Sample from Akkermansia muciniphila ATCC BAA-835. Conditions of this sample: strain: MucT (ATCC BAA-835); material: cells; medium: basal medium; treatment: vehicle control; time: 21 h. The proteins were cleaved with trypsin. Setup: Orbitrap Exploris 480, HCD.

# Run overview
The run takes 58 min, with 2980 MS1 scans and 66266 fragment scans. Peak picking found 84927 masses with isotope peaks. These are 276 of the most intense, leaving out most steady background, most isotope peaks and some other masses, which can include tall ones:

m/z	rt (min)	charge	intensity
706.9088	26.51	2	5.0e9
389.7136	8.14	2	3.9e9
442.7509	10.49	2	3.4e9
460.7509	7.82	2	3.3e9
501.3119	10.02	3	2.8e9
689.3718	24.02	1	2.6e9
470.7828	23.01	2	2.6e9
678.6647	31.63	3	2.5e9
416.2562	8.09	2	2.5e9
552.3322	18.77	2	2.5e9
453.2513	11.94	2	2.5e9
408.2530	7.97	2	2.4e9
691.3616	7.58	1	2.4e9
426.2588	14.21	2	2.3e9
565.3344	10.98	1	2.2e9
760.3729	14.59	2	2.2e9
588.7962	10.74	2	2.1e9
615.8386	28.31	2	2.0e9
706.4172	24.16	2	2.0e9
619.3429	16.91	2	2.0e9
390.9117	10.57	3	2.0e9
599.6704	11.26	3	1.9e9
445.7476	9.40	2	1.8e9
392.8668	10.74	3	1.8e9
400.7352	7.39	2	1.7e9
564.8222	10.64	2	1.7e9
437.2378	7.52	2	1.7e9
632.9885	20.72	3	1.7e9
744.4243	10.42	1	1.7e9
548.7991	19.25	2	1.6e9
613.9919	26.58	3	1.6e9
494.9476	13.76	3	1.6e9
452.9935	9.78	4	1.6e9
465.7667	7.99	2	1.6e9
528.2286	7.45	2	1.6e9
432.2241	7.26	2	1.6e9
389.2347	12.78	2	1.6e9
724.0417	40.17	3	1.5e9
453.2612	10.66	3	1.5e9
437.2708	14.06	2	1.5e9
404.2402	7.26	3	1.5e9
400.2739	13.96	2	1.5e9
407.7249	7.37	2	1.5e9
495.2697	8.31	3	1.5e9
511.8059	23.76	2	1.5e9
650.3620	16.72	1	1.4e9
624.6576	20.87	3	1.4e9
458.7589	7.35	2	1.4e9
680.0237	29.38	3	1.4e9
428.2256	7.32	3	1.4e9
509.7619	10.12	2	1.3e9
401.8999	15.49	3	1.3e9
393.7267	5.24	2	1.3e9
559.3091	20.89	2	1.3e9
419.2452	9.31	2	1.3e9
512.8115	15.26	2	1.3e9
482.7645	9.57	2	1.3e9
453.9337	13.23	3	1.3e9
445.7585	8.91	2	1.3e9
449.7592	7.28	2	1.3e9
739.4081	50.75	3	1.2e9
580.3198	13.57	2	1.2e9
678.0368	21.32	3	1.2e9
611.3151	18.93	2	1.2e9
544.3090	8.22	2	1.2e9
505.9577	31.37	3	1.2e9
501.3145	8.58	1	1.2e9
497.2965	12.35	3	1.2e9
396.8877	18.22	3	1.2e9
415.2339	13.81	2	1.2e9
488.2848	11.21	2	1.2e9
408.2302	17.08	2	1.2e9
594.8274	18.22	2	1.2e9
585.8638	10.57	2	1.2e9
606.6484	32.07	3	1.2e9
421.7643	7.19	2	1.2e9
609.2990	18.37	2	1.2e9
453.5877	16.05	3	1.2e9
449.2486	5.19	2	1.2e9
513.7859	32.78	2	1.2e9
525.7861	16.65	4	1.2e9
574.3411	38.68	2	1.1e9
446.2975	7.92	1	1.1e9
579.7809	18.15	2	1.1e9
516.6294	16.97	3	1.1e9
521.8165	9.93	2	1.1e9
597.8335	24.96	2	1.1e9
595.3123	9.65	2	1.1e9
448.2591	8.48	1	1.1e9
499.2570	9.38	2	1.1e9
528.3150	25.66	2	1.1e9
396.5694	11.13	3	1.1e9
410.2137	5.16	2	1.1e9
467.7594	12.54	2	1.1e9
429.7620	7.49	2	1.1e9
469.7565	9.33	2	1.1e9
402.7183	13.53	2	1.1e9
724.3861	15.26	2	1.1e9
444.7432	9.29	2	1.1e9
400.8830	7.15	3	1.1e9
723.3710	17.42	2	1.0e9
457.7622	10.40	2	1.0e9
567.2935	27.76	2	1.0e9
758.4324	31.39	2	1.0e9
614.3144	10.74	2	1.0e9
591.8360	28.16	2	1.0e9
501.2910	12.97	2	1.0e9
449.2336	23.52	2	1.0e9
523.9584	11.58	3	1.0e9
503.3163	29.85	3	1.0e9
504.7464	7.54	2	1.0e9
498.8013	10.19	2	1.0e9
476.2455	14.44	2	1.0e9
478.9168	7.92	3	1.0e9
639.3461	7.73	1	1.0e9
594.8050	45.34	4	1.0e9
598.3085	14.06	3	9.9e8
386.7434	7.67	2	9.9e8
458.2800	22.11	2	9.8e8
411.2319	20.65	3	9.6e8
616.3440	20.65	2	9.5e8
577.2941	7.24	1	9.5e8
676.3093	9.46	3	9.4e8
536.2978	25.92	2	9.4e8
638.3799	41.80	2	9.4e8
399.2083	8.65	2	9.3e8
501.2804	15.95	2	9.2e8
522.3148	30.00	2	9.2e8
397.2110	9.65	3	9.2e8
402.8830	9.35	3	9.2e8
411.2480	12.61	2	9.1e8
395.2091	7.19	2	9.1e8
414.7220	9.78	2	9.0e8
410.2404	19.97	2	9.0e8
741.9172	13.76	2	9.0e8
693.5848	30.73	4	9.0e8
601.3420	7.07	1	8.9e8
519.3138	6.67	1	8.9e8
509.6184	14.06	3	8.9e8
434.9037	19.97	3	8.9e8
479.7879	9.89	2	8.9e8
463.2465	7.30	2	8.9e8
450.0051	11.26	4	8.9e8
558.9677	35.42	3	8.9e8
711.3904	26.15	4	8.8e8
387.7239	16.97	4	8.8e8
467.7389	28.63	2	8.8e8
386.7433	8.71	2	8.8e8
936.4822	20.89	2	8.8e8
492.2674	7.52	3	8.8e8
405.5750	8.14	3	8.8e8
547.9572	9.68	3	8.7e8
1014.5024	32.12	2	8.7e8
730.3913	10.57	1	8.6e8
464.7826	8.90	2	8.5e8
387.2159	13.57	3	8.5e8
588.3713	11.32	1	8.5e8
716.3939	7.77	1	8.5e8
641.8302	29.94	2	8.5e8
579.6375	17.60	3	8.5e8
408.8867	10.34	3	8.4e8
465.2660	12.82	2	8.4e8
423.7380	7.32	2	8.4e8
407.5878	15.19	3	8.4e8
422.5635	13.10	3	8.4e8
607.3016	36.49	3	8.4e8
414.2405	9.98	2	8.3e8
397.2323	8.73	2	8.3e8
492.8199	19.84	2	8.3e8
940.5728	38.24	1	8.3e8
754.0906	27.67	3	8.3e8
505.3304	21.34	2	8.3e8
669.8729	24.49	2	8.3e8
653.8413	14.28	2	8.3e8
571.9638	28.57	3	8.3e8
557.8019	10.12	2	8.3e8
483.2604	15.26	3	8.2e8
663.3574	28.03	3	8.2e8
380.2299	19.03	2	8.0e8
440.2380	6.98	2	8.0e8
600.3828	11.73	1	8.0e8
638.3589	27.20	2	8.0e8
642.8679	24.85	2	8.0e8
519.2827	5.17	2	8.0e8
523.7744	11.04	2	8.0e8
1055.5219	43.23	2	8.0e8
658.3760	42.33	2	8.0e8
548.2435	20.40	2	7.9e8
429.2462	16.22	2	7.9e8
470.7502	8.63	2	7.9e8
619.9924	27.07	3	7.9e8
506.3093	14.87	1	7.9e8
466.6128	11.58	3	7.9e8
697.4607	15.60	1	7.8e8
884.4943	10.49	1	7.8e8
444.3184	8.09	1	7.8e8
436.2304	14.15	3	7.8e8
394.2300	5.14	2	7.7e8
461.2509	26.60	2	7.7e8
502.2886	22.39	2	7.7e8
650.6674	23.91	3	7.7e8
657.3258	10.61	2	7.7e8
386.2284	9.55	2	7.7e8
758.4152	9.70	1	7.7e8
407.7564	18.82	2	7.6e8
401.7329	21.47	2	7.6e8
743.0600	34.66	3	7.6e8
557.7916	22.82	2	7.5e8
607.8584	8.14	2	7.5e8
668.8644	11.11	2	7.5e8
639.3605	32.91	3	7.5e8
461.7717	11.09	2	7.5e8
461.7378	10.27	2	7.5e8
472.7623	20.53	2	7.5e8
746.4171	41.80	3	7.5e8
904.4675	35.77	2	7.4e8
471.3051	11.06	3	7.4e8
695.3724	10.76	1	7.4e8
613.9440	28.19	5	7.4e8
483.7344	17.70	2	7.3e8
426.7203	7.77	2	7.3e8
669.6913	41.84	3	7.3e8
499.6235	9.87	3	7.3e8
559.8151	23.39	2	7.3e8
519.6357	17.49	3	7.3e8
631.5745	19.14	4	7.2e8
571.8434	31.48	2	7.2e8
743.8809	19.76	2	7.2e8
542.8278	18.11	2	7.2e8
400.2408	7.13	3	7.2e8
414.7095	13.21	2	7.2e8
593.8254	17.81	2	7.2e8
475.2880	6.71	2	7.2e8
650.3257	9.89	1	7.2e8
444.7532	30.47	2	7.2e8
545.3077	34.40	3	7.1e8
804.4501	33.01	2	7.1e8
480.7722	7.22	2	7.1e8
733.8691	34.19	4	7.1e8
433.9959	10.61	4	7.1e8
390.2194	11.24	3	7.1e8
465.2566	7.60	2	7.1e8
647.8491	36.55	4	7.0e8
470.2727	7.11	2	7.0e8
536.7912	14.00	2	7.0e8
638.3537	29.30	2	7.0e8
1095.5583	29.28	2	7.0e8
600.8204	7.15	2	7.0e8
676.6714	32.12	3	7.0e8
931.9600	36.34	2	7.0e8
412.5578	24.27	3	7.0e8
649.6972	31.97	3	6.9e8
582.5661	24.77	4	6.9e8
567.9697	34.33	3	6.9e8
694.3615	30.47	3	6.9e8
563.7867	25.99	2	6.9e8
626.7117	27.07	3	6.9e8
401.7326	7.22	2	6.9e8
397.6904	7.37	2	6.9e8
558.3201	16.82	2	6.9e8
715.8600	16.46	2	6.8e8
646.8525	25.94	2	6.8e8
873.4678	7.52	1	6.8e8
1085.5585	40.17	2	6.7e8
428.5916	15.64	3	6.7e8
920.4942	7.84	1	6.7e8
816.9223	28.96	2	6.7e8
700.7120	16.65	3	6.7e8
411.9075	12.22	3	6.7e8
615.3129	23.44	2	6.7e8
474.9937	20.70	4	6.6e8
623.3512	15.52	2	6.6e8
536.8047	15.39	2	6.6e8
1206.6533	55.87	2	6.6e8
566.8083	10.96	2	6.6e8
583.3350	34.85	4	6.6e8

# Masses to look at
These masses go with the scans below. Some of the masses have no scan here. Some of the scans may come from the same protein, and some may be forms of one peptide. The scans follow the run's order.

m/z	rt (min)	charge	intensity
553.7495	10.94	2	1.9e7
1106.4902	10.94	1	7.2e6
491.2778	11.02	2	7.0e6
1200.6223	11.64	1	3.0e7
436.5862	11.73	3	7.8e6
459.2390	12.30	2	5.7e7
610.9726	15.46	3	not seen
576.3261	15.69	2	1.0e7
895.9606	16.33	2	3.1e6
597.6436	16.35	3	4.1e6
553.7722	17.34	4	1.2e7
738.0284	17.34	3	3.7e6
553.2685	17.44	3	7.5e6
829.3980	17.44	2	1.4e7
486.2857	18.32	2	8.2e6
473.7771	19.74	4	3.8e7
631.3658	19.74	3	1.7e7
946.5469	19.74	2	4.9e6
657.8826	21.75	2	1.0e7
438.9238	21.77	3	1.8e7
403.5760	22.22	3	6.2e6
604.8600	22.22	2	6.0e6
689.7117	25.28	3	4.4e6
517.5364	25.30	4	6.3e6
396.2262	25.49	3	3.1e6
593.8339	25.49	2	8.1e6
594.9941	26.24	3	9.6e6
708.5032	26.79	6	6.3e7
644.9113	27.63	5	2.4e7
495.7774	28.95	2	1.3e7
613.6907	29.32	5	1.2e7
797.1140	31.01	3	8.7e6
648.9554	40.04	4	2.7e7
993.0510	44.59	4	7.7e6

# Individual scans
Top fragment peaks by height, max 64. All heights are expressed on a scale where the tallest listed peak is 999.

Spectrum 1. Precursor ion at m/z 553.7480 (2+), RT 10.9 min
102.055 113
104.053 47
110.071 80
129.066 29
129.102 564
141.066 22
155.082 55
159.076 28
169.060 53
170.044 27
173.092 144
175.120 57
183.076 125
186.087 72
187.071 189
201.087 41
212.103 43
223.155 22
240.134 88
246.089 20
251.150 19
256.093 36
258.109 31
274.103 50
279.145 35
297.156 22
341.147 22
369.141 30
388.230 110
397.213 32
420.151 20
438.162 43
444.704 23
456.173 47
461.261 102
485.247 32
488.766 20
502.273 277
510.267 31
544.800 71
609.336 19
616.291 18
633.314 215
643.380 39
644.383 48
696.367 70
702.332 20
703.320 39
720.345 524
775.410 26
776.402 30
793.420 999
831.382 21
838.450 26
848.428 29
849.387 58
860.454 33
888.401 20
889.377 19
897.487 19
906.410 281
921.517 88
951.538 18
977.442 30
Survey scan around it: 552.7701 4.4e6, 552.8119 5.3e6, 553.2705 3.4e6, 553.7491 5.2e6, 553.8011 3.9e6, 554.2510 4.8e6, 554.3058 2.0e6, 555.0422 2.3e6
Rank 1: EAGESMNGRGV
Match probability: 99%
Other candidates: -
Protein: MotA/TolQ/ExbB proton channel (Amuc_0287, B2UMS3)
Peak labels:
y7: 720.345
y9: 906.410
y5: 502.273
y6: 633.314
int GE: 187.071
a2: 173.092
b2-H2O: 183.076
a1: 102.055
y4: 388.230
y8: 849.387
int GE-H2O: 169.060
int GES: 274.103
M immonium: 104.053
b5-H2O: 456.173
b2: 201.087
y7-NH3: 703.320
int GES-H2O: 256.093
y5-NH3: 485.247
b3: 258.109
b4-H2O: 369.141
y10: 977.442
int AG: 129.066
int GE-CO: 159.076
y9-H2O++: 444.704
y8-H2O: 831.382
y9-H2O: 888.401
y7-H2O: 702.332
int MN: 246.089
y9-NH3: 889.377
y6-NH3: 616.291

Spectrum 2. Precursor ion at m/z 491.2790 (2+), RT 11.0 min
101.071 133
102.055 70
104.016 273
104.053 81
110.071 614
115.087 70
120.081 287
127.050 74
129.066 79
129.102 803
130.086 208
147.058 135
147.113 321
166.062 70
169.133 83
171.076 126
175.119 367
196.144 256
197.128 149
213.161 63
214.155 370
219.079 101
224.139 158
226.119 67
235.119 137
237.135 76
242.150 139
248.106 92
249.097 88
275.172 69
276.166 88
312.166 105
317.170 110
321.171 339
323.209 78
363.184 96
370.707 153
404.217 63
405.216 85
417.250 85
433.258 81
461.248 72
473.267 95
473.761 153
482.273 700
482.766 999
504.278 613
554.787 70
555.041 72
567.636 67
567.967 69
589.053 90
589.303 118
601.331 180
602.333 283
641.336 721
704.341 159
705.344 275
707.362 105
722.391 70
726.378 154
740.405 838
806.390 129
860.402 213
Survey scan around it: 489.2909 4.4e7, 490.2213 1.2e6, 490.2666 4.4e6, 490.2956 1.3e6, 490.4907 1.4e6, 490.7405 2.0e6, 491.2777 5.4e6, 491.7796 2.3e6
Rank 1: QIVHSLER
Match probability: 99%
Other candidates: -
Protein: MotA/TolQ/ExbB proton channel (Amuc_0287, B2UMS3)
Peak labels:
precursor-NH3++: 482.766
y6: 740.405
y5: 641.336
precursor-H2O++: 482.273
H immonium: 110.071
y4: 504.278
a2: 214.155
y1: 175.119
y5++: 321.171
b2-H2O: 224.139
y6++: 370.707
b2: 242.150
a1: 101.071
y5-H2O++: 312.166
y3: 417.250
b3-H2O: 323.209
int VH: 237.135
b4-NH3: 461.248
E immonium: 102.055
y6-H2O: 722.391
int IV: 213.161

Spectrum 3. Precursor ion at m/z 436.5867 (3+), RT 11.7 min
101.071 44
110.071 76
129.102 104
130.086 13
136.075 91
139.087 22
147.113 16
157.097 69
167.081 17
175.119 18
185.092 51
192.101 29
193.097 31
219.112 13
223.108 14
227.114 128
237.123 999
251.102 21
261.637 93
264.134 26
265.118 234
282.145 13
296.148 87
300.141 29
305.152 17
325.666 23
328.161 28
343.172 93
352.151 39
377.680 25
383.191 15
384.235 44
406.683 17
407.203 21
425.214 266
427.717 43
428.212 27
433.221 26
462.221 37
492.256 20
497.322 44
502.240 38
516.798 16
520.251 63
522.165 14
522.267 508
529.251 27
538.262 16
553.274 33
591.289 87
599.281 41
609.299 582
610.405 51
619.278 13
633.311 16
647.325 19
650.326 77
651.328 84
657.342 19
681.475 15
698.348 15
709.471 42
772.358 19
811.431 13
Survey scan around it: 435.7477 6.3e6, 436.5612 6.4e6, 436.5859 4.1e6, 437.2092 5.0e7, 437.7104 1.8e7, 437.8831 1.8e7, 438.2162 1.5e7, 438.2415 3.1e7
Rank 1: RNIILVHGEEK
Match probability: 90%
Other candidates: -
Protein: Beta-lactamase domain protein (Amuc_0238, B2UMD2)
Peak labels:
y1-H2O: 129.102
H immonium: 110.071
b5: 610.405
b3: 384.235
b4: 497.322
b6: 709.471
y5: 599.281
y4: 462.221
y5++: 300.141
b9++: 516.798
y1: 147.113
a6: 681.475
y6: 698.348
y7: 811.431
y1-NH3: 130.086
Likely interfering peptide: TYSPPTHA (2+, m/z 437.21): y2 227.114, b2 265.118, y3 328.161, b3 352.151, y4 425.214, y5 522.267, y6 609.299

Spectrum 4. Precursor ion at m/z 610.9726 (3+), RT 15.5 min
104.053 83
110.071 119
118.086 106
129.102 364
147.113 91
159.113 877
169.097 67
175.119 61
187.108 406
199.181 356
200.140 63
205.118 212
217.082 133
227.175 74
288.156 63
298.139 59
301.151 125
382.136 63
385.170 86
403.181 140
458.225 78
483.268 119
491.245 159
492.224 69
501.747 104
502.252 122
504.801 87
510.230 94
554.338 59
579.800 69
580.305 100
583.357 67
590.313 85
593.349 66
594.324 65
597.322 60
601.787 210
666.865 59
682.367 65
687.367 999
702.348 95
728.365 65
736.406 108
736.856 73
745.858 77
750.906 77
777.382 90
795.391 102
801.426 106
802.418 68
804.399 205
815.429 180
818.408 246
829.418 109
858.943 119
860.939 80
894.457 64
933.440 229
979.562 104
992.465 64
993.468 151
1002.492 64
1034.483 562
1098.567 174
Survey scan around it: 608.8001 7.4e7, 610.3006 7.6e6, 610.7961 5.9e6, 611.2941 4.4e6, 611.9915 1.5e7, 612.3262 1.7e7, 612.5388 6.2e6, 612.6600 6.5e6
Rank 1: RITENGGTPQCEEAVVK
Match probability: 45%
Other candidates: -
Protein: Terpene cyclase/mutase family protein (Amuc_1123, B2UR64), if the peptide is right
Peak labels:
y1-H2O: 129.102
y9++ iso1: 502.252
b8: 829.418
a8: 801.426
y9++: 501.747
y1: 147.113
y7: 777.382
b7: 728.365
y9: 1002.492

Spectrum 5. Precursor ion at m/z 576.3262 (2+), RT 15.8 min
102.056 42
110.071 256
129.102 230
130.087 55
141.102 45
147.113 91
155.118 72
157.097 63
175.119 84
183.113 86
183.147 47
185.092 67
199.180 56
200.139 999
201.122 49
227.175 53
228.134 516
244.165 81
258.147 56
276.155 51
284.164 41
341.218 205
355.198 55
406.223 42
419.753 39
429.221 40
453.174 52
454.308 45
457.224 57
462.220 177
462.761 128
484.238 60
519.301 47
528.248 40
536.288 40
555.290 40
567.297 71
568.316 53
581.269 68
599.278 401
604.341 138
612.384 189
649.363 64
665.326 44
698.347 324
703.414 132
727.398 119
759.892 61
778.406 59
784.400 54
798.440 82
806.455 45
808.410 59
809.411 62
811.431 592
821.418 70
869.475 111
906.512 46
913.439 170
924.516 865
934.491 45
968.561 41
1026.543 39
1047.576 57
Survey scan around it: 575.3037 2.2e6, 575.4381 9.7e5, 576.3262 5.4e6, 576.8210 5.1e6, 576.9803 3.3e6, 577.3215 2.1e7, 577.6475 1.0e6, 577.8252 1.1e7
Compared with scan 3, this peptide measures about 156.10 Da lighter. Shared peaks include that scan's y1, y4, y5, y6 and y7. Moved by the same mass: that scan's b3 to 228.134 (b2 here), b4 to 341.218 (b3 here).
Rank 1: NIILVHGEEK
Match probability: 99%
Other candidates: -
Protein: Beta-lactamase domain protein (Amuc_0238, B2UMD2)
Peak labels:
a2: 200.139
y8: 924.516
y7: 811.431
b2: 228.134
y5: 599.278
y6: 698.347
H immonium: 110.071
y1-H2O: 129.102
b3: 341.218
y4: 462.220
y8++: 462.761
y1: 147.113
y5-H2O: 581.269
y2-H2O: 258.147
int II-CO: 199.180
y1-NH3: 130.087
int II: 227.175
int HGEE: 453.174
y2: 276.155
y9++: 519.301
y8-H2O: 906.512
y7++: 406.223
E immonium: 102.056
Likely interfering peptide: SPVAAPESAVPK (2+, m/z 576.82): b2 185.092, y2 244.165, b4 355.198, y7 727.398, y8 798.440, y9 869.475

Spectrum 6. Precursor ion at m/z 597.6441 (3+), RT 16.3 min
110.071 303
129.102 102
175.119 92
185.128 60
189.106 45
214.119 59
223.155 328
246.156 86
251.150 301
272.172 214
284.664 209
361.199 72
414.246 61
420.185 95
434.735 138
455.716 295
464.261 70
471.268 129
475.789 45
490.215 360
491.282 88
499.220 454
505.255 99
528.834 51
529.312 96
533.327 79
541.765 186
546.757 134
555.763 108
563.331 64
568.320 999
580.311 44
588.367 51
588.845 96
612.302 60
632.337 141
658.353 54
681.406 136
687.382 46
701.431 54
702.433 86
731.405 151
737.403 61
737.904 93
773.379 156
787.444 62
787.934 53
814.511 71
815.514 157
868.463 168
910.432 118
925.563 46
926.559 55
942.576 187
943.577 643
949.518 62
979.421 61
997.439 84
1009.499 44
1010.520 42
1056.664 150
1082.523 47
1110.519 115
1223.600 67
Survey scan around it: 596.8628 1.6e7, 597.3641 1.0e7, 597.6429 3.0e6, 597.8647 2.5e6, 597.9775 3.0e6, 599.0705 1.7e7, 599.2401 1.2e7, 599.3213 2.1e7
Rank 1: TDEARHEASILPGPAAR
Match probability: 99%
Other candidates: -
Protein: MotA/TolQ/ExbB proton channel (Amuc_0287, B2UMS3)
Peak labels:
y6: 568.320
b9++: 499.220
b9-H2O++: 490.215
H immonium: 110.071
y6++: 284.664
y7: 681.406
b10-H2O++: 546.757
y5: 471.268
b10: 1110.519
b10++: 555.763
b7++: 420.185
y1: 175.119
y2: 246.156
b9: 997.439
b11: 1223.600
y4: 414.246
b9-H2O: 979.421
b11++: 612.302
a10: 1082.523

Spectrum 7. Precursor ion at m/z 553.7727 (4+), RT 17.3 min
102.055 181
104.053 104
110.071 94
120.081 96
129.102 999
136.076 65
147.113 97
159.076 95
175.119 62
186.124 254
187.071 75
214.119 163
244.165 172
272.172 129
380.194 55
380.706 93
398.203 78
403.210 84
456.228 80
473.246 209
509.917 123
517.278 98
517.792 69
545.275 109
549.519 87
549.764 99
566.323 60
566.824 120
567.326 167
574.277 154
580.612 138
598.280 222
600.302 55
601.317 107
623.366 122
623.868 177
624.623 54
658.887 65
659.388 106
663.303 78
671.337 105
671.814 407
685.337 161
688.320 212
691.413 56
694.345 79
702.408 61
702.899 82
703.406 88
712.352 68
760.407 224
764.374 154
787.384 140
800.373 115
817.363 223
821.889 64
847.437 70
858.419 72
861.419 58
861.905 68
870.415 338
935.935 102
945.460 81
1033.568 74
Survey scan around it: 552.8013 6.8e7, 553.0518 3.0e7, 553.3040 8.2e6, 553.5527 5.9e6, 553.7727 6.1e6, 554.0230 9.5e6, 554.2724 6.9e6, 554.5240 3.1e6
Rank 1: KNVMPDGKFSYKENGNMPR
Match probability: 99%
Other candidates: -
Protein: Terpene cyclase/mutase family protein (Amuc_1123, B2UR64)
Peak labels:
y11++: 671.814
y15++: 870.415
int GK: 186.124
y7: 817.363
y10++: 598.280
y6: 688.320
E immonium: 102.055
int NV: 214.119
b6: 685.337
y13++: 764.374
y5: 574.277
y15+++: 580.612
y2: 272.172
y13+++: 509.917
int PDGKF: 545.275
M immonium: 104.053
y16++: 935.935
F immonium: 120.081
precursor-NH3++++: 549.519
y3: 403.210
y8: 945.460
b4-NH3: 456.228
y11-NH3++: 663.303
int PDGK: 398.203
y15-NH3++: 861.905
Y immonium: 136.076
y14++: 821.889
y1: 175.119
Likely interfering peptide: DADKVAAEAGEEEVPK (3+, m/z 553.27): y1 147.113, b2 187.071, y2 244.165, b6 600.302, y5 601.317, b7 671.337, y7 787.384, y8 858.419

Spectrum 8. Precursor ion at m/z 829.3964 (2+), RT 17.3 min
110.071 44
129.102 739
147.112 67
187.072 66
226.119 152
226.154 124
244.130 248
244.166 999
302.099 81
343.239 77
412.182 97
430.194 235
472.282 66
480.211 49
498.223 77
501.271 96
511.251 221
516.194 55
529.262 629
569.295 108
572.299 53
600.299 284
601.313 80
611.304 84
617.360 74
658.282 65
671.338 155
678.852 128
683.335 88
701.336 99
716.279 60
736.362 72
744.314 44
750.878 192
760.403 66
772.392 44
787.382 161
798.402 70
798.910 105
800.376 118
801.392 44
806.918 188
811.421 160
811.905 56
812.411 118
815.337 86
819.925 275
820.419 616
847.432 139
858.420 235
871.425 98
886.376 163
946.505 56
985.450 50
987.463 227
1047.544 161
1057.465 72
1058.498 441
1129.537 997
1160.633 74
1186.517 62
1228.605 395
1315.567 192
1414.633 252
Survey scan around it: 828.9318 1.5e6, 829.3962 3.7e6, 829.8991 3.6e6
Rank 1: DADKVAAEAGEEEVPK
Match probability: 90%
Other candidates: -
Protein: Ion transport 2 domain protein (Amuc_0236, B2UMD0)
Peak labels:
y2: 244.166
y11: 1129.537
y1-H2O: 129.102
b5: 529.262
y10: 1058.498
y12: 1228.605
b6: 600.299
b14: 1414.633
int DK: 244.130
b4: 430.194
y8: 858.420
y9: 987.463
b5-H2O: 511.251
b13: 1315.567
y7: 787.382
b7: 671.338
y13++: 678.852
y2-H2O: 226.154
b8: 800.376
b9: 871.425
b4-H2O: 412.182
b3: 302.099
y5: 601.313
y14++: 736.362
y1: 147.112
y4: 472.282
b2: 187.072
b13++: 658.282
b12: 1186.517

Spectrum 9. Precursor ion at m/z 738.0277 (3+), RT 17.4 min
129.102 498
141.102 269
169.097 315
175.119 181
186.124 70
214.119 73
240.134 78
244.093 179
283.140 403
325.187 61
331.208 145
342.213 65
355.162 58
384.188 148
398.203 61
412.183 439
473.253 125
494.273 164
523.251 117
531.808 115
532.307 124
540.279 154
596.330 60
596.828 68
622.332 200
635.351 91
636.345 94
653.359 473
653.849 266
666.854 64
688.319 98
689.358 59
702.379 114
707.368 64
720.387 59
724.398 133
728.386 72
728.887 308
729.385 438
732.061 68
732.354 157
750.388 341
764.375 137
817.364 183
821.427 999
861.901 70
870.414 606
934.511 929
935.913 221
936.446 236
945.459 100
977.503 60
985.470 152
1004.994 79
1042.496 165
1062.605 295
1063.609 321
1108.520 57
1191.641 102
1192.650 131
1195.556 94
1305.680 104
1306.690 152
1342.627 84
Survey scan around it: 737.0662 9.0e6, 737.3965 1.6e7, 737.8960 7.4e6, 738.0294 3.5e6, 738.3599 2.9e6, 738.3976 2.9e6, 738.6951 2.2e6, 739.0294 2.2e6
The same neutral mass as scan 7, at another charge and at about the same time. The peaks in common include that scan's y1, y6, y7, y8, y13++ and y15++.
Rank 1: KNVMPDGKFSYKENGNMPR
Match probability: 99%
Other candidates: -
Protein: Terpene cyclase/mutase family protein (Amuc_1123, B2UR64)
Peak labels:
y15++: 870.414
y7: 817.364
y1: 175.119
y18++: 1042.496
precursor-NH3+++: 732.354
y17++: 985.470
y13++: 764.375
b4: 473.253
y8: 945.459
y6: 688.319
y10: 1195.556
y11: 1342.627
y15-NH3++: 861.901
b3: 342.213
b3-NH3: 325.187
b12-H2O++: 689.358
y9: 1108.520

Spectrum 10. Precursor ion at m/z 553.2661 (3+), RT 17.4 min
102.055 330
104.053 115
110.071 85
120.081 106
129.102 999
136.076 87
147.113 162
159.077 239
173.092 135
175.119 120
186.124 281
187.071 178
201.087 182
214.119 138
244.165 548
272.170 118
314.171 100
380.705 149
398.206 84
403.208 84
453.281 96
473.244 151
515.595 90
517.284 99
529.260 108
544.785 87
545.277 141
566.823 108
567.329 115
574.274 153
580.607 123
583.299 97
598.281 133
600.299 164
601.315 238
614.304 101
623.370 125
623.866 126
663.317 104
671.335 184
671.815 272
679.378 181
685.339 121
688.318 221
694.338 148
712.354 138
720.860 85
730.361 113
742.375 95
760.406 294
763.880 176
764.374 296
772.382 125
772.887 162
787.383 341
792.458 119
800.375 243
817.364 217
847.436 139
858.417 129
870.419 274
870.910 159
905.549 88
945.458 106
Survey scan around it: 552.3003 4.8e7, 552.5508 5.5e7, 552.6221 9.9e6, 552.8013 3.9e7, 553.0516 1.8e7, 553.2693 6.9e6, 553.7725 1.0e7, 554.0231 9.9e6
Same neutral mass as scan 8, in a different charge state and at about the same time. The peaks in common include that scan's b6, b7, b8, y1, y2, y5, y7 and y8.
Rank 1: DADKVAAEAGEEEVPK
Match probability: 90%
Other candidates: -
Protein: Ion transport 2 domain protein (Amuc_0236, B2UMD0)
Peak labels:
y1-H2O: 129.102
y2: 244.165
y7: 787.383
E immonium: 102.055
b8: 800.375
a2: 159.077
y5: 601.315
b7: 671.335
b2: 187.071
b6: 600.299
y1: 147.113
y6-H2O: 712.354
y8: 858.417
a8: 772.382
y6: 730.361
b5: 529.260
Likely interfering peptide: KNVMPDGKFSYKENGNMPR (4+, m/z 553.77): y1 175.119, y2 272.170, y5 574.274, y6 688.318, y7 817.364, y8 945.458

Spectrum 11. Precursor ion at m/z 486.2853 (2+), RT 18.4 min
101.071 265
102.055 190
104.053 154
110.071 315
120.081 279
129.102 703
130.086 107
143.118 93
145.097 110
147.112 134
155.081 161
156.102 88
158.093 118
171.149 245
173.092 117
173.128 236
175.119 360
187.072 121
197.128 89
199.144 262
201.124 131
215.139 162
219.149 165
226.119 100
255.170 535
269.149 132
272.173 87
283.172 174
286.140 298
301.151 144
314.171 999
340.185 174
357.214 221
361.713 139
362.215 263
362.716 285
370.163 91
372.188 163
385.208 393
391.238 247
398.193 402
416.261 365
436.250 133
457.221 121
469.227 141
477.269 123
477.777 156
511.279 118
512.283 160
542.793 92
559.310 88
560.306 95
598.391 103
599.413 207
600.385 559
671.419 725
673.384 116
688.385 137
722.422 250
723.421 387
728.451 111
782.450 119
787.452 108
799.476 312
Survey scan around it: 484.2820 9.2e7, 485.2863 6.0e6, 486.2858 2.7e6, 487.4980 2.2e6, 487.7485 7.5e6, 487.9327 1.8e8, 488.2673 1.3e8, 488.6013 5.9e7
Rank 1: ATQALAGALR
Match probability: 99%
Other candidates: -
Protein: Beta-lactamase domain protein (Amuc_0238, B2UMD2)
Peak labels:
y7: 671.419
y6: 600.385
y4: 416.261
y1: 175.119
y8: 799.476
Q immonium: 101.071
b4: 372.188
b2-H2O: 155.081
b3: 301.151
y8-NH3: 782.450
y1-NH3: 158.093
b2: 173.092
a2: 145.097

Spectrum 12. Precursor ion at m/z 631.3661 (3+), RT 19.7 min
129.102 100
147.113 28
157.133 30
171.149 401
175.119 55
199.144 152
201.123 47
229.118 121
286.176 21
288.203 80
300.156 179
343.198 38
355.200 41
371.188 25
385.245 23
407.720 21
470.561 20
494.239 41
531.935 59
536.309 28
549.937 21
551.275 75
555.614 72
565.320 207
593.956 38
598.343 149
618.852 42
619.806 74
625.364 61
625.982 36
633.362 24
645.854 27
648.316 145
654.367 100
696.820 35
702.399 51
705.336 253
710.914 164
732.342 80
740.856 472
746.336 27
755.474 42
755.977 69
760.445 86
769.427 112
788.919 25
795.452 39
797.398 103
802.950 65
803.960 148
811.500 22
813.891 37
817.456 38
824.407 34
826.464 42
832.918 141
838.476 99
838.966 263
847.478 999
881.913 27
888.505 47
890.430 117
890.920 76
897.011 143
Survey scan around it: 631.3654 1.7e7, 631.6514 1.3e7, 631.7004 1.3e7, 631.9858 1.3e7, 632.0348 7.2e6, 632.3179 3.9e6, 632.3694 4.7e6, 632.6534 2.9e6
Rank 1: VVSSVLAHAGLRREELR
Match probability: 99%
Other candidates: -
Protein: MotA/TolQ/ExbB proton channel (Amuc_0287, B2UMS3)
Peak labels:
y15++: 847.478
a2: 171.149
y15-NH3++: 838.966
y15+++: 565.320
y12++: 710.914
b2: 199.144
y16+++: 598.343
y14++: 803.960
y16++: 897.011
y11++: 654.367
y15-H2O++: 838.476
y13++: 760.445
y2: 288.203
b15++: 802.950
precursor-H2O+++: 625.364
y1: 175.119
y16-NH3++: 888.505
y10++: 618.852
b4-H2O: 355.200
y14-NH3++: 795.452
y14+++: 536.309
y11-NH3++: 645.854
b3: 286.176

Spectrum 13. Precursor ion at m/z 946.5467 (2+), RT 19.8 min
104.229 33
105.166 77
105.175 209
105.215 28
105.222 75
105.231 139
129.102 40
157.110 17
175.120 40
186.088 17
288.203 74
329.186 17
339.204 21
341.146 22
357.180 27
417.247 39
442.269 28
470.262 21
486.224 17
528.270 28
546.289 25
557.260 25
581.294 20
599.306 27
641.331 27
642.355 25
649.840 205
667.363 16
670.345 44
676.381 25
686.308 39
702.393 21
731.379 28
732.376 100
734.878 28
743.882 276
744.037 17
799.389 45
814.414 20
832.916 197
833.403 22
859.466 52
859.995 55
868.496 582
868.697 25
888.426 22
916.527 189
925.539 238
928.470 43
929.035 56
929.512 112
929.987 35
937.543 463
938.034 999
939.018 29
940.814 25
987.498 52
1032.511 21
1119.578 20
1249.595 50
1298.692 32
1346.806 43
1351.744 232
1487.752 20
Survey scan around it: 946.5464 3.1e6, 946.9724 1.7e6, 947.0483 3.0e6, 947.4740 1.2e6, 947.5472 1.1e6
Rank 1: VVSSVLAHAGLRREELR
Match probability: 90%
Other candidates: -
Protein: MotA/TolQ/ExbB proton channel (Amuc_0287, B2UMS3)
Peak labels:
precursor-NH3++: 938.034
precursor-H2O++: 937.543
y2: 288.203
b13: 1346.806
y1: 175.120
y3: 417.247
y4: 546.289
y5: 702.393
y1-H2O: 157.110

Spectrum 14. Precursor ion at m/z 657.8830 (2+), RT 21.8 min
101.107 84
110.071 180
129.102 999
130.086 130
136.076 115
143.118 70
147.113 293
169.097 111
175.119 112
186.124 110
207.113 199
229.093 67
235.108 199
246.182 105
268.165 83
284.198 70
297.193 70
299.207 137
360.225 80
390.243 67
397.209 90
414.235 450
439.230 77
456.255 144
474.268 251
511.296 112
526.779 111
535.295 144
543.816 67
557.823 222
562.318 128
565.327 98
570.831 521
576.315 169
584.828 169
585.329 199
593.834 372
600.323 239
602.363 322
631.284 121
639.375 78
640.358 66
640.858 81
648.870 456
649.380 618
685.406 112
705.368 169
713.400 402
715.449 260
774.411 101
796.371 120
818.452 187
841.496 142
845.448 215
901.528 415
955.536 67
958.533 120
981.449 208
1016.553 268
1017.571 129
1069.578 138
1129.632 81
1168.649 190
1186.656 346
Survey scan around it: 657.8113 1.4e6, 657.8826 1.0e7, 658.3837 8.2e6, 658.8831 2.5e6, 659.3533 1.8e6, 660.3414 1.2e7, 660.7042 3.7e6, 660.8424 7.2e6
Rank 1: KGLDWIKNNVK
Match probability: 99%
Other candidates: -
Protein: Terpene cyclase/mutase family protein (Amuc_1123, B2UR64)
Peak labels:
y1-H2O: 129.102
precursor-H2O++: 648.870
b4: 414.235
y7: 901.528
b6: 713.400
y10++: 593.834
y10: 1186.656
y5: 602.363
y1: 147.113
y8: 1016.553
y6: 715.449
y4: 474.268
b10++ iso1: 585.329
b10: 1168.649
b10++: 584.828
b10-NH3++: 576.315
y4-H2O: 456.255
b9++: 535.295
b7: 841.496
b9: 1069.578
b3: 299.207
y1-NH3: 130.086
a6: 685.406
b2-NH3: 169.097
b9-NH3++: 526.779
b2: 186.124
y2: 246.182
y9++: 565.327
b4-NH3: 397.209
a1: 101.107
y9: 1129.632
y3: 360.225
b8: 955.536
int NN: 229.093

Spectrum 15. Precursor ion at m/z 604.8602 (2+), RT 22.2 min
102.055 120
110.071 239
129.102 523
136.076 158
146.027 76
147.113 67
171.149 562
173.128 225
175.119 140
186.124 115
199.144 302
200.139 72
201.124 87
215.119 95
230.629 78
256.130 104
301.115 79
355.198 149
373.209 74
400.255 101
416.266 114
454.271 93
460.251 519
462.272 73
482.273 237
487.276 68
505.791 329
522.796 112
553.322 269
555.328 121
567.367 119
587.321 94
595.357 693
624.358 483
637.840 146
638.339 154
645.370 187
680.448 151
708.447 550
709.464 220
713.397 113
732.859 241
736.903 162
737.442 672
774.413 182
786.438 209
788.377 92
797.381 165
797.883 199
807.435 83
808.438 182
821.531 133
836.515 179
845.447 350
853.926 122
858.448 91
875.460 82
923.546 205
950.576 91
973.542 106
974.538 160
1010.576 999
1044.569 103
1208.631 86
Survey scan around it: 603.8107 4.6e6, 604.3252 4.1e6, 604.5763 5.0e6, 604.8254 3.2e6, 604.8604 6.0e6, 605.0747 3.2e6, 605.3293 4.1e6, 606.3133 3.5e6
Compared with scan 12, this peptide measures about 683.37 Da lighter. The peaks in common include scan 12's b2 and y1. Moved by the same mass, divided by the ion's charge: scan 12's y14++ to 462.272 (y9++ here), y15++ to 505.791 (y10++ here), y16++ to 555.328 (y11++ here).
Rank 1: VVSSVLAHAGLR
Match probability: 99%
Other candidates: -
Protein: MotA/TolQ/ExbB proton channel (Amuc_0287, B2UMS3)
Peak labels:
y10: 1010.576
y7: 737.442
a2: 171.149
y6: 624.358
y10++: 505.791
b2: 199.144
y5: 553.322
H immonium: 110.071
y9: 923.546
y8: 836.515
b4-H2O: 355.198
y1: 175.119
y11++: 555.328
y4: 416.266
b5-H2O: 454.271
b4: 373.209
y9++: 462.272

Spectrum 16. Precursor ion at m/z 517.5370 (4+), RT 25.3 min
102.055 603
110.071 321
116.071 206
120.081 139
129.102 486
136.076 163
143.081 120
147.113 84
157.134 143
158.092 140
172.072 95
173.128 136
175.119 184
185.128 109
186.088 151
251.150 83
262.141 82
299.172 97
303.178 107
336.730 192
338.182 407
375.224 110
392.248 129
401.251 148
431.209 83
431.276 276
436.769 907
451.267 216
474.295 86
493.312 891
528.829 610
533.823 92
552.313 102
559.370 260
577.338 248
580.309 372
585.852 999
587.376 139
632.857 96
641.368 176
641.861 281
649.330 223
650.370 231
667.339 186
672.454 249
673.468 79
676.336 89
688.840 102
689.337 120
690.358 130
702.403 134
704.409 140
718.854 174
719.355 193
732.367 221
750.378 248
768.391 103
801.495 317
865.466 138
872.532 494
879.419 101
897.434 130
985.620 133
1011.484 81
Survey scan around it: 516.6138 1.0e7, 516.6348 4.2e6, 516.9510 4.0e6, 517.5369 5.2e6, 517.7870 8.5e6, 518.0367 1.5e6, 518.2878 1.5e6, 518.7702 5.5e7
Rank 1: SLHIESTENALAELKKQR
Match probability: 99%
Other candidates: -
Protein: Terpene cyclase/mutase family protein (Amuc_1123, B2UR64)
Peak labels:
y10++: 585.852
y7++: 436.769
y8++: 493.312
y9++: 528.829
E immonium: 102.055
y7: 872.532
b3: 338.182
b5: 580.309
H immonium: 110.071
y6: 801.495
y11-NH3++: 641.861
y3: 431.276
y4: 559.370
y5: 672.454
b7-H2O: 750.378
y10-NH3++: 577.338
y11++: 650.370
b6-H2O: 649.330
b4: 451.267
y5++: 336.730
b6: 667.339
y1: 175.119
y11-H2O++: 641.368
int NA: 186.088
y6++: 401.251
int AL-CO: 157.134
y1-NH3: 158.092
a2: 173.128
y8: 985.620
b8: 897.434
y6-H2O++: 392.248
b13-H2O++: 689.337
int AL: 185.128
y2: 303.178
b7: 768.391
a5: 552.313
b8-H2O: 879.419
int NAL: 299.172
int LH: 251.150
b9: 1011.484

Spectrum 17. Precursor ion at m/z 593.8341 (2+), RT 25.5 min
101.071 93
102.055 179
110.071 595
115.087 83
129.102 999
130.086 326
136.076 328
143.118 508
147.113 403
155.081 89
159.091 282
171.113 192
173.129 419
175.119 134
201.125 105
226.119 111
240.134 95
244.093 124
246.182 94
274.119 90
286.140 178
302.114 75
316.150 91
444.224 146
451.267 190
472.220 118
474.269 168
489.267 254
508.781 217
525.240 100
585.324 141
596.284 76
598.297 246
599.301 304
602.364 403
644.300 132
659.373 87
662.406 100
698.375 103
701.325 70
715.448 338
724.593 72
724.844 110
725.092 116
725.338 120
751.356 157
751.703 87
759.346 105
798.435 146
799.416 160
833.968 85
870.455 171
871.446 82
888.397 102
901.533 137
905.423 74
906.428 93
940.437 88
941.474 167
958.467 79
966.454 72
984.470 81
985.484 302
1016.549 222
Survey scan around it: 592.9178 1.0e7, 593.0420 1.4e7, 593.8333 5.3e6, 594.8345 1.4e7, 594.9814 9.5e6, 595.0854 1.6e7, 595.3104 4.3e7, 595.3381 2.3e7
Relative to scan 14, this peptide measures about 128.10 Da lighter. Recurring here: scan 14's y1, y2, y4, y5, y6, y7 and y8. Shifted by that mass: that scan's b3 to 171.113 (b2 here), b4 to 286.140 (b3 here).
Rank 1: GLDWIKNNVK
Match probability: 99%
Other candidates: -
Protein: Terpene cyclase/mutase family protein (Amuc_1123, B2UR64)
Peak labels:
y1-H2O: 129.102
a2: 143.118
y1: 147.113
y5: 602.364
y6: 715.448
y1-NH3: 130.086
W immonium: 159.091
y8: 1016.549
y8++: 508.781
b2: 171.113
y7++: 451.267
b3: 286.140
y4: 474.269
a4: 444.224
precursor-NH3++: 585.324
y7: 901.533
b4: 472.220
y2: 246.182

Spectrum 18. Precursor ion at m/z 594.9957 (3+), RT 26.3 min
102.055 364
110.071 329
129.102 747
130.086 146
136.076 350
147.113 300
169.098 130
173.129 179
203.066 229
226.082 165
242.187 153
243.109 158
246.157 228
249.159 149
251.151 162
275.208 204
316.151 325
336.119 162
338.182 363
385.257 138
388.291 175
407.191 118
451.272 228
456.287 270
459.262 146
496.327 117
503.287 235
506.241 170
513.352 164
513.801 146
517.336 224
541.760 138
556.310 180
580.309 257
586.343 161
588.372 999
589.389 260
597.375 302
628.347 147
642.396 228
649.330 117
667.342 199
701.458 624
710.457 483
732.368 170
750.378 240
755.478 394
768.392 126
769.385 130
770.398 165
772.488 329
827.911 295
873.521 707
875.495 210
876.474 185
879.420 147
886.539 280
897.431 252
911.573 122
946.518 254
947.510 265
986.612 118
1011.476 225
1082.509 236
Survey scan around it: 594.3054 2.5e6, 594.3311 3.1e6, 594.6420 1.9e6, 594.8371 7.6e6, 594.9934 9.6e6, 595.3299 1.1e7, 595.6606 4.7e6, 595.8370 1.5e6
Relative to scan 16, the neutral mass is about 284.15 Da lighter. The peaks in common include that scan's b3, b4, b5, b6, b7, b8 and b9. Shifted by that mass: that scan's y4 to 275.208 (y2 here), y5 to 388.291 (y3 here), y6 to 517.336 (y4 here), y7 to 588.372 (y5 here), y8 to 701.458 (y6 here).
Rank 1: SLHIESTENALAELKK
Match probability: 99%
Other candidates: -
Protein: Terpene cyclase/mutase family protein (Amuc_1123, B2UR64)
Peak labels:
y5: 588.372
y1-H2O: 129.102
y6: 701.458
E immonium: 102.055
b3: 338.182
H immonium: 110.071
y7: 772.488
y1: 147.113
y8: 886.539
b5: 580.309
b8: 897.431
b7-H2O: 750.378
b10: 1082.509
b4: 451.272
b9: 1011.476
y4: 517.336
y2: 275.208
b6: 667.342
a2: 173.129
y3: 388.291
b9++: 506.241
int LH: 251.151
int LK: 242.187
b8-H2O: 879.420
y1-NH3: 130.086
b10++: 541.760
b7: 768.392
b6-H2O: 649.330

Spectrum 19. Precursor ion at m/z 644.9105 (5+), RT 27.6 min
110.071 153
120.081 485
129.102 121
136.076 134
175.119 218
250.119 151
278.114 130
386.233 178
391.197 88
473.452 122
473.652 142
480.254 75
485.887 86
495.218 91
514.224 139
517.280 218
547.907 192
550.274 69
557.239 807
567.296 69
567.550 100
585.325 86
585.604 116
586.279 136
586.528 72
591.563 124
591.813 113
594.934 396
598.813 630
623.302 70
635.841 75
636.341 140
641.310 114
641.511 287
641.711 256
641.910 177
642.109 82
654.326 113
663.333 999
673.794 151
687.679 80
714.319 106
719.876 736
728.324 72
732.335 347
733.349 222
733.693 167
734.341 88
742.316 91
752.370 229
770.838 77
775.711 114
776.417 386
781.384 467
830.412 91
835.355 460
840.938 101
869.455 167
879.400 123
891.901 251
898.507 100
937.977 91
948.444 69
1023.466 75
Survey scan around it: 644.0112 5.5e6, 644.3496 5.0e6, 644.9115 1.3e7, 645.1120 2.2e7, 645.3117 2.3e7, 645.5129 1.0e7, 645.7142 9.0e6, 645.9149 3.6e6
Rank 1: IREMDSFSGHADHGELLEYFDRTGGPKR
Match probability: 99%
Other candidates: -
Protein: Beta-lactamase domain protein (Amuc_0238, B2UMD2)
Peak labels:
y11++: 663.333
b15+++: 557.239
y12++: 719.876
y10++: 598.813
F immonium: 120.081
y21+++: 781.384
b15++: 835.355
b16+++: 594.934
y13++: 776.417
b6: 732.335
precursor-NH3^5: 641.511
precursor-NH3^5 iso1: 641.711
b16++: 891.901
y20+++: 752.370
y1: 175.119
y9++: 517.280
y7++: 386.233
precursor-NH3^5 iso2: 641.910
y15++: 869.455
H immonium: 110.071
b12++: 673.794
b14+++: 514.224
Y immonium: 136.076
b7: 879.400
precursor-H2O^5: 641.310
y11-H2O++: 654.326
b6-H2O: 714.319
y14++: 840.938
b13++: 742.316
b13+++: 495.218
y16++: 937.977
precursor-NH3^5 iso3: 642.109
y18+++: 687.679
b14++: 770.838
y12+++: 480.254
b9: 1023.466
b17++: 948.444

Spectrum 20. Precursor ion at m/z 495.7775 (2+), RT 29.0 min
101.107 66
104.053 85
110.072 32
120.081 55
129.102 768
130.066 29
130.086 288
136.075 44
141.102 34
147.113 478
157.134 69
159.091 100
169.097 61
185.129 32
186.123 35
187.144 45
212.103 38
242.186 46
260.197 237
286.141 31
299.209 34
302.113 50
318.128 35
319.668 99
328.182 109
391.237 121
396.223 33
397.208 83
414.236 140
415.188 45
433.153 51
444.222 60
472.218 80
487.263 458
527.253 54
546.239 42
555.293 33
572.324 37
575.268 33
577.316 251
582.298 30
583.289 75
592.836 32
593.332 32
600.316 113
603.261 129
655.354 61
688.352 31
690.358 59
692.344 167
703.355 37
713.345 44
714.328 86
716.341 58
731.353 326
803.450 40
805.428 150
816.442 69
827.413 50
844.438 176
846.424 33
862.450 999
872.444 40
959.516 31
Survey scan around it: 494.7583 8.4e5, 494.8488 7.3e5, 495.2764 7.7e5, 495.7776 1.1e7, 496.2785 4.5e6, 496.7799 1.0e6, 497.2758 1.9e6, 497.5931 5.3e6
Rank 1: KGLDWMLK
Match probability: 99%
Other candidates: -
Protein: a variant or close relative of Terpene cyclase/mutase family protein (Amuc_1123, B2UR64)
Peak labels:
y7: 862.450
y1-H2O: 129.102
y1: 147.113
precursor-NH3++: 487.263
b6: 731.353
y1-NH3: 130.086
y4: 577.316
y2: 260.197
b7: 844.438
y5: 692.344
y6: 805.428
b4: 414.236
y3: 391.237
b5: 600.316
W immonium: 159.091
b6-NH3: 714.328
M immonium: 104.053
b4-NH3: 397.208
int GLDW: 472.218
b5-NH3: 583.289
a7: 816.442
a1: 101.107
b2-NH3: 169.097
int DWM: 433.153
b7-NH3: 827.413
int DW: 302.113
y2-H2O: 242.186
b6-H2O: 713.345
int LDWM: 546.239
a6: 703.355
int WM: 318.128
b2: 186.123
b3: 299.209
b4-H2O: 396.223
int GLD: 286.141
b5-H2O: 582.298

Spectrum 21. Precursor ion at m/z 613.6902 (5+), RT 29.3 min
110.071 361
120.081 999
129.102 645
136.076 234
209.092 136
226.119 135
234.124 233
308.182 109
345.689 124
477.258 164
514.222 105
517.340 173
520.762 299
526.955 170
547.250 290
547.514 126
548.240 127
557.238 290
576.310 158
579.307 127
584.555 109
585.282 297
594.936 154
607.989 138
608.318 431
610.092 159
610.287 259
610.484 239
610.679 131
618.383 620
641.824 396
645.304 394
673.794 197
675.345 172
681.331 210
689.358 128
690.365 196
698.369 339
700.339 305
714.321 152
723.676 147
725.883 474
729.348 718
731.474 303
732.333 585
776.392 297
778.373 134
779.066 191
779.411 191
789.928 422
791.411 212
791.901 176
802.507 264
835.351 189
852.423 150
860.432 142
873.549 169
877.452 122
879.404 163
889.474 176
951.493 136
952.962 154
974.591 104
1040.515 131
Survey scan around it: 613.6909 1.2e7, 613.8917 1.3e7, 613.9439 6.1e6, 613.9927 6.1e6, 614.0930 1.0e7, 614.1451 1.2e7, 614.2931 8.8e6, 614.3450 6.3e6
Against scan 19, the neutral mass is about 156.10 Da lighter. The peaks in common include that scan's b6, b7, b12++, b14+++, b15++, b15+++ and b16+++. Moved by the same mass, divided by the ion's charge: that scan's y7++ to 308.182 (y6++ here), y10++ to 520.762 (y9++ here), y11++ to 585.282 (y10++ here), y12++ to 641.824 (y11++ here), y13++ to 698.369 (y12++ here).
Rank 1: IREMDSFSGHADHGELLEYFDRTGGPK
Match probability: 99%
Other candidates: -
Protein: Beta-lactamase domain protein (Amuc_0238, B2UMD2)
Peak labels:
F immonium: 120.081
y20+++: 729.348
y1-H2O: 129.102
b6: 732.333
y11++: 641.824
b5: 645.304
H immonium: 110.071
y12++: 698.369
y19+++: 700.339
y9++: 520.762
y10++: 585.282
b15+++: 557.238
precursor-NH3^5: 610.287
precursor-NH3^5 iso1: 610.484
Y immonium: 136.076
y14++: 791.411
y18+++: 681.331
b12++: 673.794
b15++: 835.351
b7: 879.404
precursor-H2O^5: 610.092
b16+++: 594.936
y17++: 952.962
b6-H2O: 714.321
y8-NH3: 860.432
y21+++: 778.373
precursor-NH3^5 iso2: 610.679
y9: 1040.515
y12-H2O++: 689.358
y8: 877.452
y6++: 308.182
b14+++: 514.222
Likely interfering peptide: NFKAEVYVLTKEEGGR (3+, m/z 613.99): y5 547.250, y6 675.345, y7 776.392, b7 852.423, y8 889.474, b8 951.493

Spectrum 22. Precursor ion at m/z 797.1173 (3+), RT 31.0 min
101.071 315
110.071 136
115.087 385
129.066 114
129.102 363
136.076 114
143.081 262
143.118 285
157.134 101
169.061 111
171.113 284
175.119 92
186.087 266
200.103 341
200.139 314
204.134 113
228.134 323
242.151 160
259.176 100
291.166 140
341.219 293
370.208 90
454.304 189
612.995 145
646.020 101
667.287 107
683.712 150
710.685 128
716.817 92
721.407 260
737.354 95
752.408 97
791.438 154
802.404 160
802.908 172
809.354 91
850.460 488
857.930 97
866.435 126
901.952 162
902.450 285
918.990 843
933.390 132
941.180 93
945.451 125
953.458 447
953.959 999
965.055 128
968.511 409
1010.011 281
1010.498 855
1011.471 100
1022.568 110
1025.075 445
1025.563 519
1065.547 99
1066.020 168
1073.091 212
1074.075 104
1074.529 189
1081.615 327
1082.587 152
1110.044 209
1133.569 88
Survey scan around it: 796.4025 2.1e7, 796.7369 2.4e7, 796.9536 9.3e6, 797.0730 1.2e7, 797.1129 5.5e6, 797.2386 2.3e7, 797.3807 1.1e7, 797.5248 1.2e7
Against scan 5, this peptide measures about 1237.69 Da heavier. Shared peaks include that scan's b2 and b3. Shifted by that mass, divided by the ion's charge: that scan's y7++ to 1025.075 (y19++ here), y8++ to 1081.615 (y20++ here).
Rank 1: NIILVHGEEKATQALAGALRER
Match probability: 90%
Other candidates: -
Protein: Beta-lactamase domain protein (Amuc_0238, B2UMD2)
Peak labels:
y17++: 918.990
y16++: 850.460
y19++: 1025.075
int AGA: 200.103
y20++: 1081.615
b2: 228.134
Q immonium: 101.071
a2: 200.139
b3: 341.219
y20+++: 721.407
y20-NH3++: 1073.091
b4: 454.304
int LAG: 242.151
precursor-NH3+++: 791.438
y19+++: 683.712
H immonium: 110.071
y1: 175.119

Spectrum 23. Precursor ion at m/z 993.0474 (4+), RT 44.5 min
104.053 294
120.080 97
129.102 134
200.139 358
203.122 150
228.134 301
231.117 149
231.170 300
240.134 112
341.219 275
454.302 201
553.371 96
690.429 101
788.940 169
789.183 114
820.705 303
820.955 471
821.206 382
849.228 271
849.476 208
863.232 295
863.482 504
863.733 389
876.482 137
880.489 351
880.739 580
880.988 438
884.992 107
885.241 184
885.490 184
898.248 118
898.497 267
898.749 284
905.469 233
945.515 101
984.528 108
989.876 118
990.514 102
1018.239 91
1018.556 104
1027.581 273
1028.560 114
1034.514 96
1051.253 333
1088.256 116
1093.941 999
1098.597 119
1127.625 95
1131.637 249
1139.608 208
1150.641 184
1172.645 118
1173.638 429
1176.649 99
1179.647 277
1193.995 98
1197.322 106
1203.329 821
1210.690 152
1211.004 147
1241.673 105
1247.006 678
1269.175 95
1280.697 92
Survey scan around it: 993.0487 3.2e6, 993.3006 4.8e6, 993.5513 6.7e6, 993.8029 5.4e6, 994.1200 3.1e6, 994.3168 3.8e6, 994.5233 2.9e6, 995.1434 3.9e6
Against scan 22, the neutral mass is about 1579.83 Da heavier. Shared peaks include that scan's b2, b3 and b4.
Rank 1: NIILVHGEEKATQALAGALRERQANPVSIAQLGSAMVL
Match probability: 90%
Other candidates: -
Protein: Beta-lactamase domain protein (Amuc_0238, B2UMD2)
Peak labels:
b31+++: 1093.941
b35+++: 1203.329
b36+++: 1247.006
a2: 200.139
b30+++: 1051.253
b2: 228.134
y2: 231.170
M immonium: 104.053
b34+++: 1179.647
b3: 341.219
b29+++: 1027.581
b32+++: 1131.637
y33+++: 1139.608
b4: 454.302
b33+++: 1150.641
int MV-CO: 203.122
int MV: 231.117
b8: 876.482
b28+++: 989.876
y34+++: 1172.645
b23-NH3++: 1241.673
b6: 690.429
y23++: 1176.649
b5: 553.371

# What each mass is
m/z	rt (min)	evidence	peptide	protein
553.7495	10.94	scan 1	EAGESMNGRGV	MotA/TolQ/ExbB proton channel (B2UMS3)
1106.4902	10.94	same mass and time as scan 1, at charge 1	EAGESMNGRGV	MotA/TolQ/ExbB proton channel (B2UMS3)
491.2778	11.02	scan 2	QIVHSLER	MotA/TolQ/ExbB proton channel (B2UMS3)
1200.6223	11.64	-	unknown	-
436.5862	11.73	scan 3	RNIILVHGEEK	Beta-lactamase domain protein (B2UMD2)
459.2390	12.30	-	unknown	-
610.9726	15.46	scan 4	RITENGGTPQCEEAVVK (only a guess)	Terpene cyclase/mutase family protein (B2UR64), if the peptide is right
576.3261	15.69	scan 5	NIILVHGEEK	Beta-lactamase domain protein (B2UMD2)
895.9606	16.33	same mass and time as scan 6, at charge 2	TDEARHEASILPGPAAR	MotA/TolQ/ExbB proton channel (B2UMS3)
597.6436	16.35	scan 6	TDEARHEASILPGPAAR	MotA/TolQ/ExbB proton channel (B2UMS3)
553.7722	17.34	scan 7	KNVMPDGKFSYKENGNMPR	Terpene cyclase/mutase family protein (B2UR64)
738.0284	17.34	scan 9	KNVMPDGKFSYKENGNMPR	Terpene cyclase/mutase family protein (B2UR64)
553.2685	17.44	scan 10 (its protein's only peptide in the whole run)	DADKVAAEAGEEEVPK	Ion transport 2 domain protein (B2UMD0) (rests on one peptide)
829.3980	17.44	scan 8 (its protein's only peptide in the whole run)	DADKVAAEAGEEEVPK	Ion transport 2 domain protein (B2UMD0) (rests on one peptide)
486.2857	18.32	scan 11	ATQALAGALR	Beta-lactamase domain protein (B2UMD2)
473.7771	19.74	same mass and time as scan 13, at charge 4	VVSSVLAHAGLRREELR	MotA/TolQ/ExbB proton channel (B2UMS3)
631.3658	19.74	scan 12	VVSSVLAHAGLRREELR	MotA/TolQ/ExbB proton channel (B2UMS3)
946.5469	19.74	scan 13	VVSSVLAHAGLRREELR	MotA/TolQ/ExbB proton channel (B2UMS3)
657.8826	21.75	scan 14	KGLDWIKNNVK	Terpene cyclase/mutase family protein (B2UR64)
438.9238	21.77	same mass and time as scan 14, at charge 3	KGLDWIKNNVK	Terpene cyclase/mutase family protein (B2UR64)
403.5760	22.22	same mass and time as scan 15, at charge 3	VVSSVLAHAGLR	MotA/TolQ/ExbB proton channel (B2UMS3)
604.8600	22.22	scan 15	VVSSVLAHAGLR	MotA/TolQ/ExbB proton channel (B2UMS3)
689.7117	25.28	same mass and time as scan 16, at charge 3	SLHIESTENALAELKKQR	Terpene cyclase/mutase family protein (B2UR64)
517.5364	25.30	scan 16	SLHIESTENALAELKKQR	Terpene cyclase/mutase family protein (B2UR64)
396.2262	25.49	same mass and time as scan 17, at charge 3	GLDWIKNNVK	Terpene cyclase/mutase family protein (B2UR64)
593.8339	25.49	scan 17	GLDWIKNNVK	Terpene cyclase/mutase family protein (B2UR64)
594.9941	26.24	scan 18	SLHIESTENALAELKK	Terpene cyclase/mutase family protein (B2UR64)
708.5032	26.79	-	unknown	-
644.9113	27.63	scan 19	IREMDSFSGHADHGELLEYFDRTGGPKR	Beta-lactamase domain protein (B2UMD2)
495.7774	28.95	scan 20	KGLDWMLK	a variant or close relative of Terpene cyclase/mutase family protein (B2UR64)
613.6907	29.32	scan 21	IREMDSFSGHADHGELLEYFDRTGGPK	Beta-lactamase domain protein (B2UMD2)
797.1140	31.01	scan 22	NIILVHGEEKATQALAGALRER	Beta-lactamase domain protein (B2UMD2)
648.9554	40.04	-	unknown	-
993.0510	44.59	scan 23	NIILVHGEEKATQALAGALRERQANPVSIAQLGSAMVL	Beta-lactamase domain protein (B2UMD2)

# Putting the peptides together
- Scans 1, 2, 6, 12, 13 and 15: 5 peptides of MotA/TolQ/ExbB proton channel (Amuc_0287, B2UMS3). These scans cover residues 56-89, 182-189 and 206-216 of its 216 residues.
- Scans 3, 5, 11, 19, 21, 22 and 23: 7 peptides of Beta-lactamase domain protein (Amuc_0238, B2UMD2). These scans cover residues 403-468 of its 468 residues.
- Scans 7, 9, 14, 16, 17, 18 and 20: 6 peptides of Terpene cyclase/mutase family protein (Amuc_1123, B2UR64) or of its close relatives. Scan 4 may belong here too.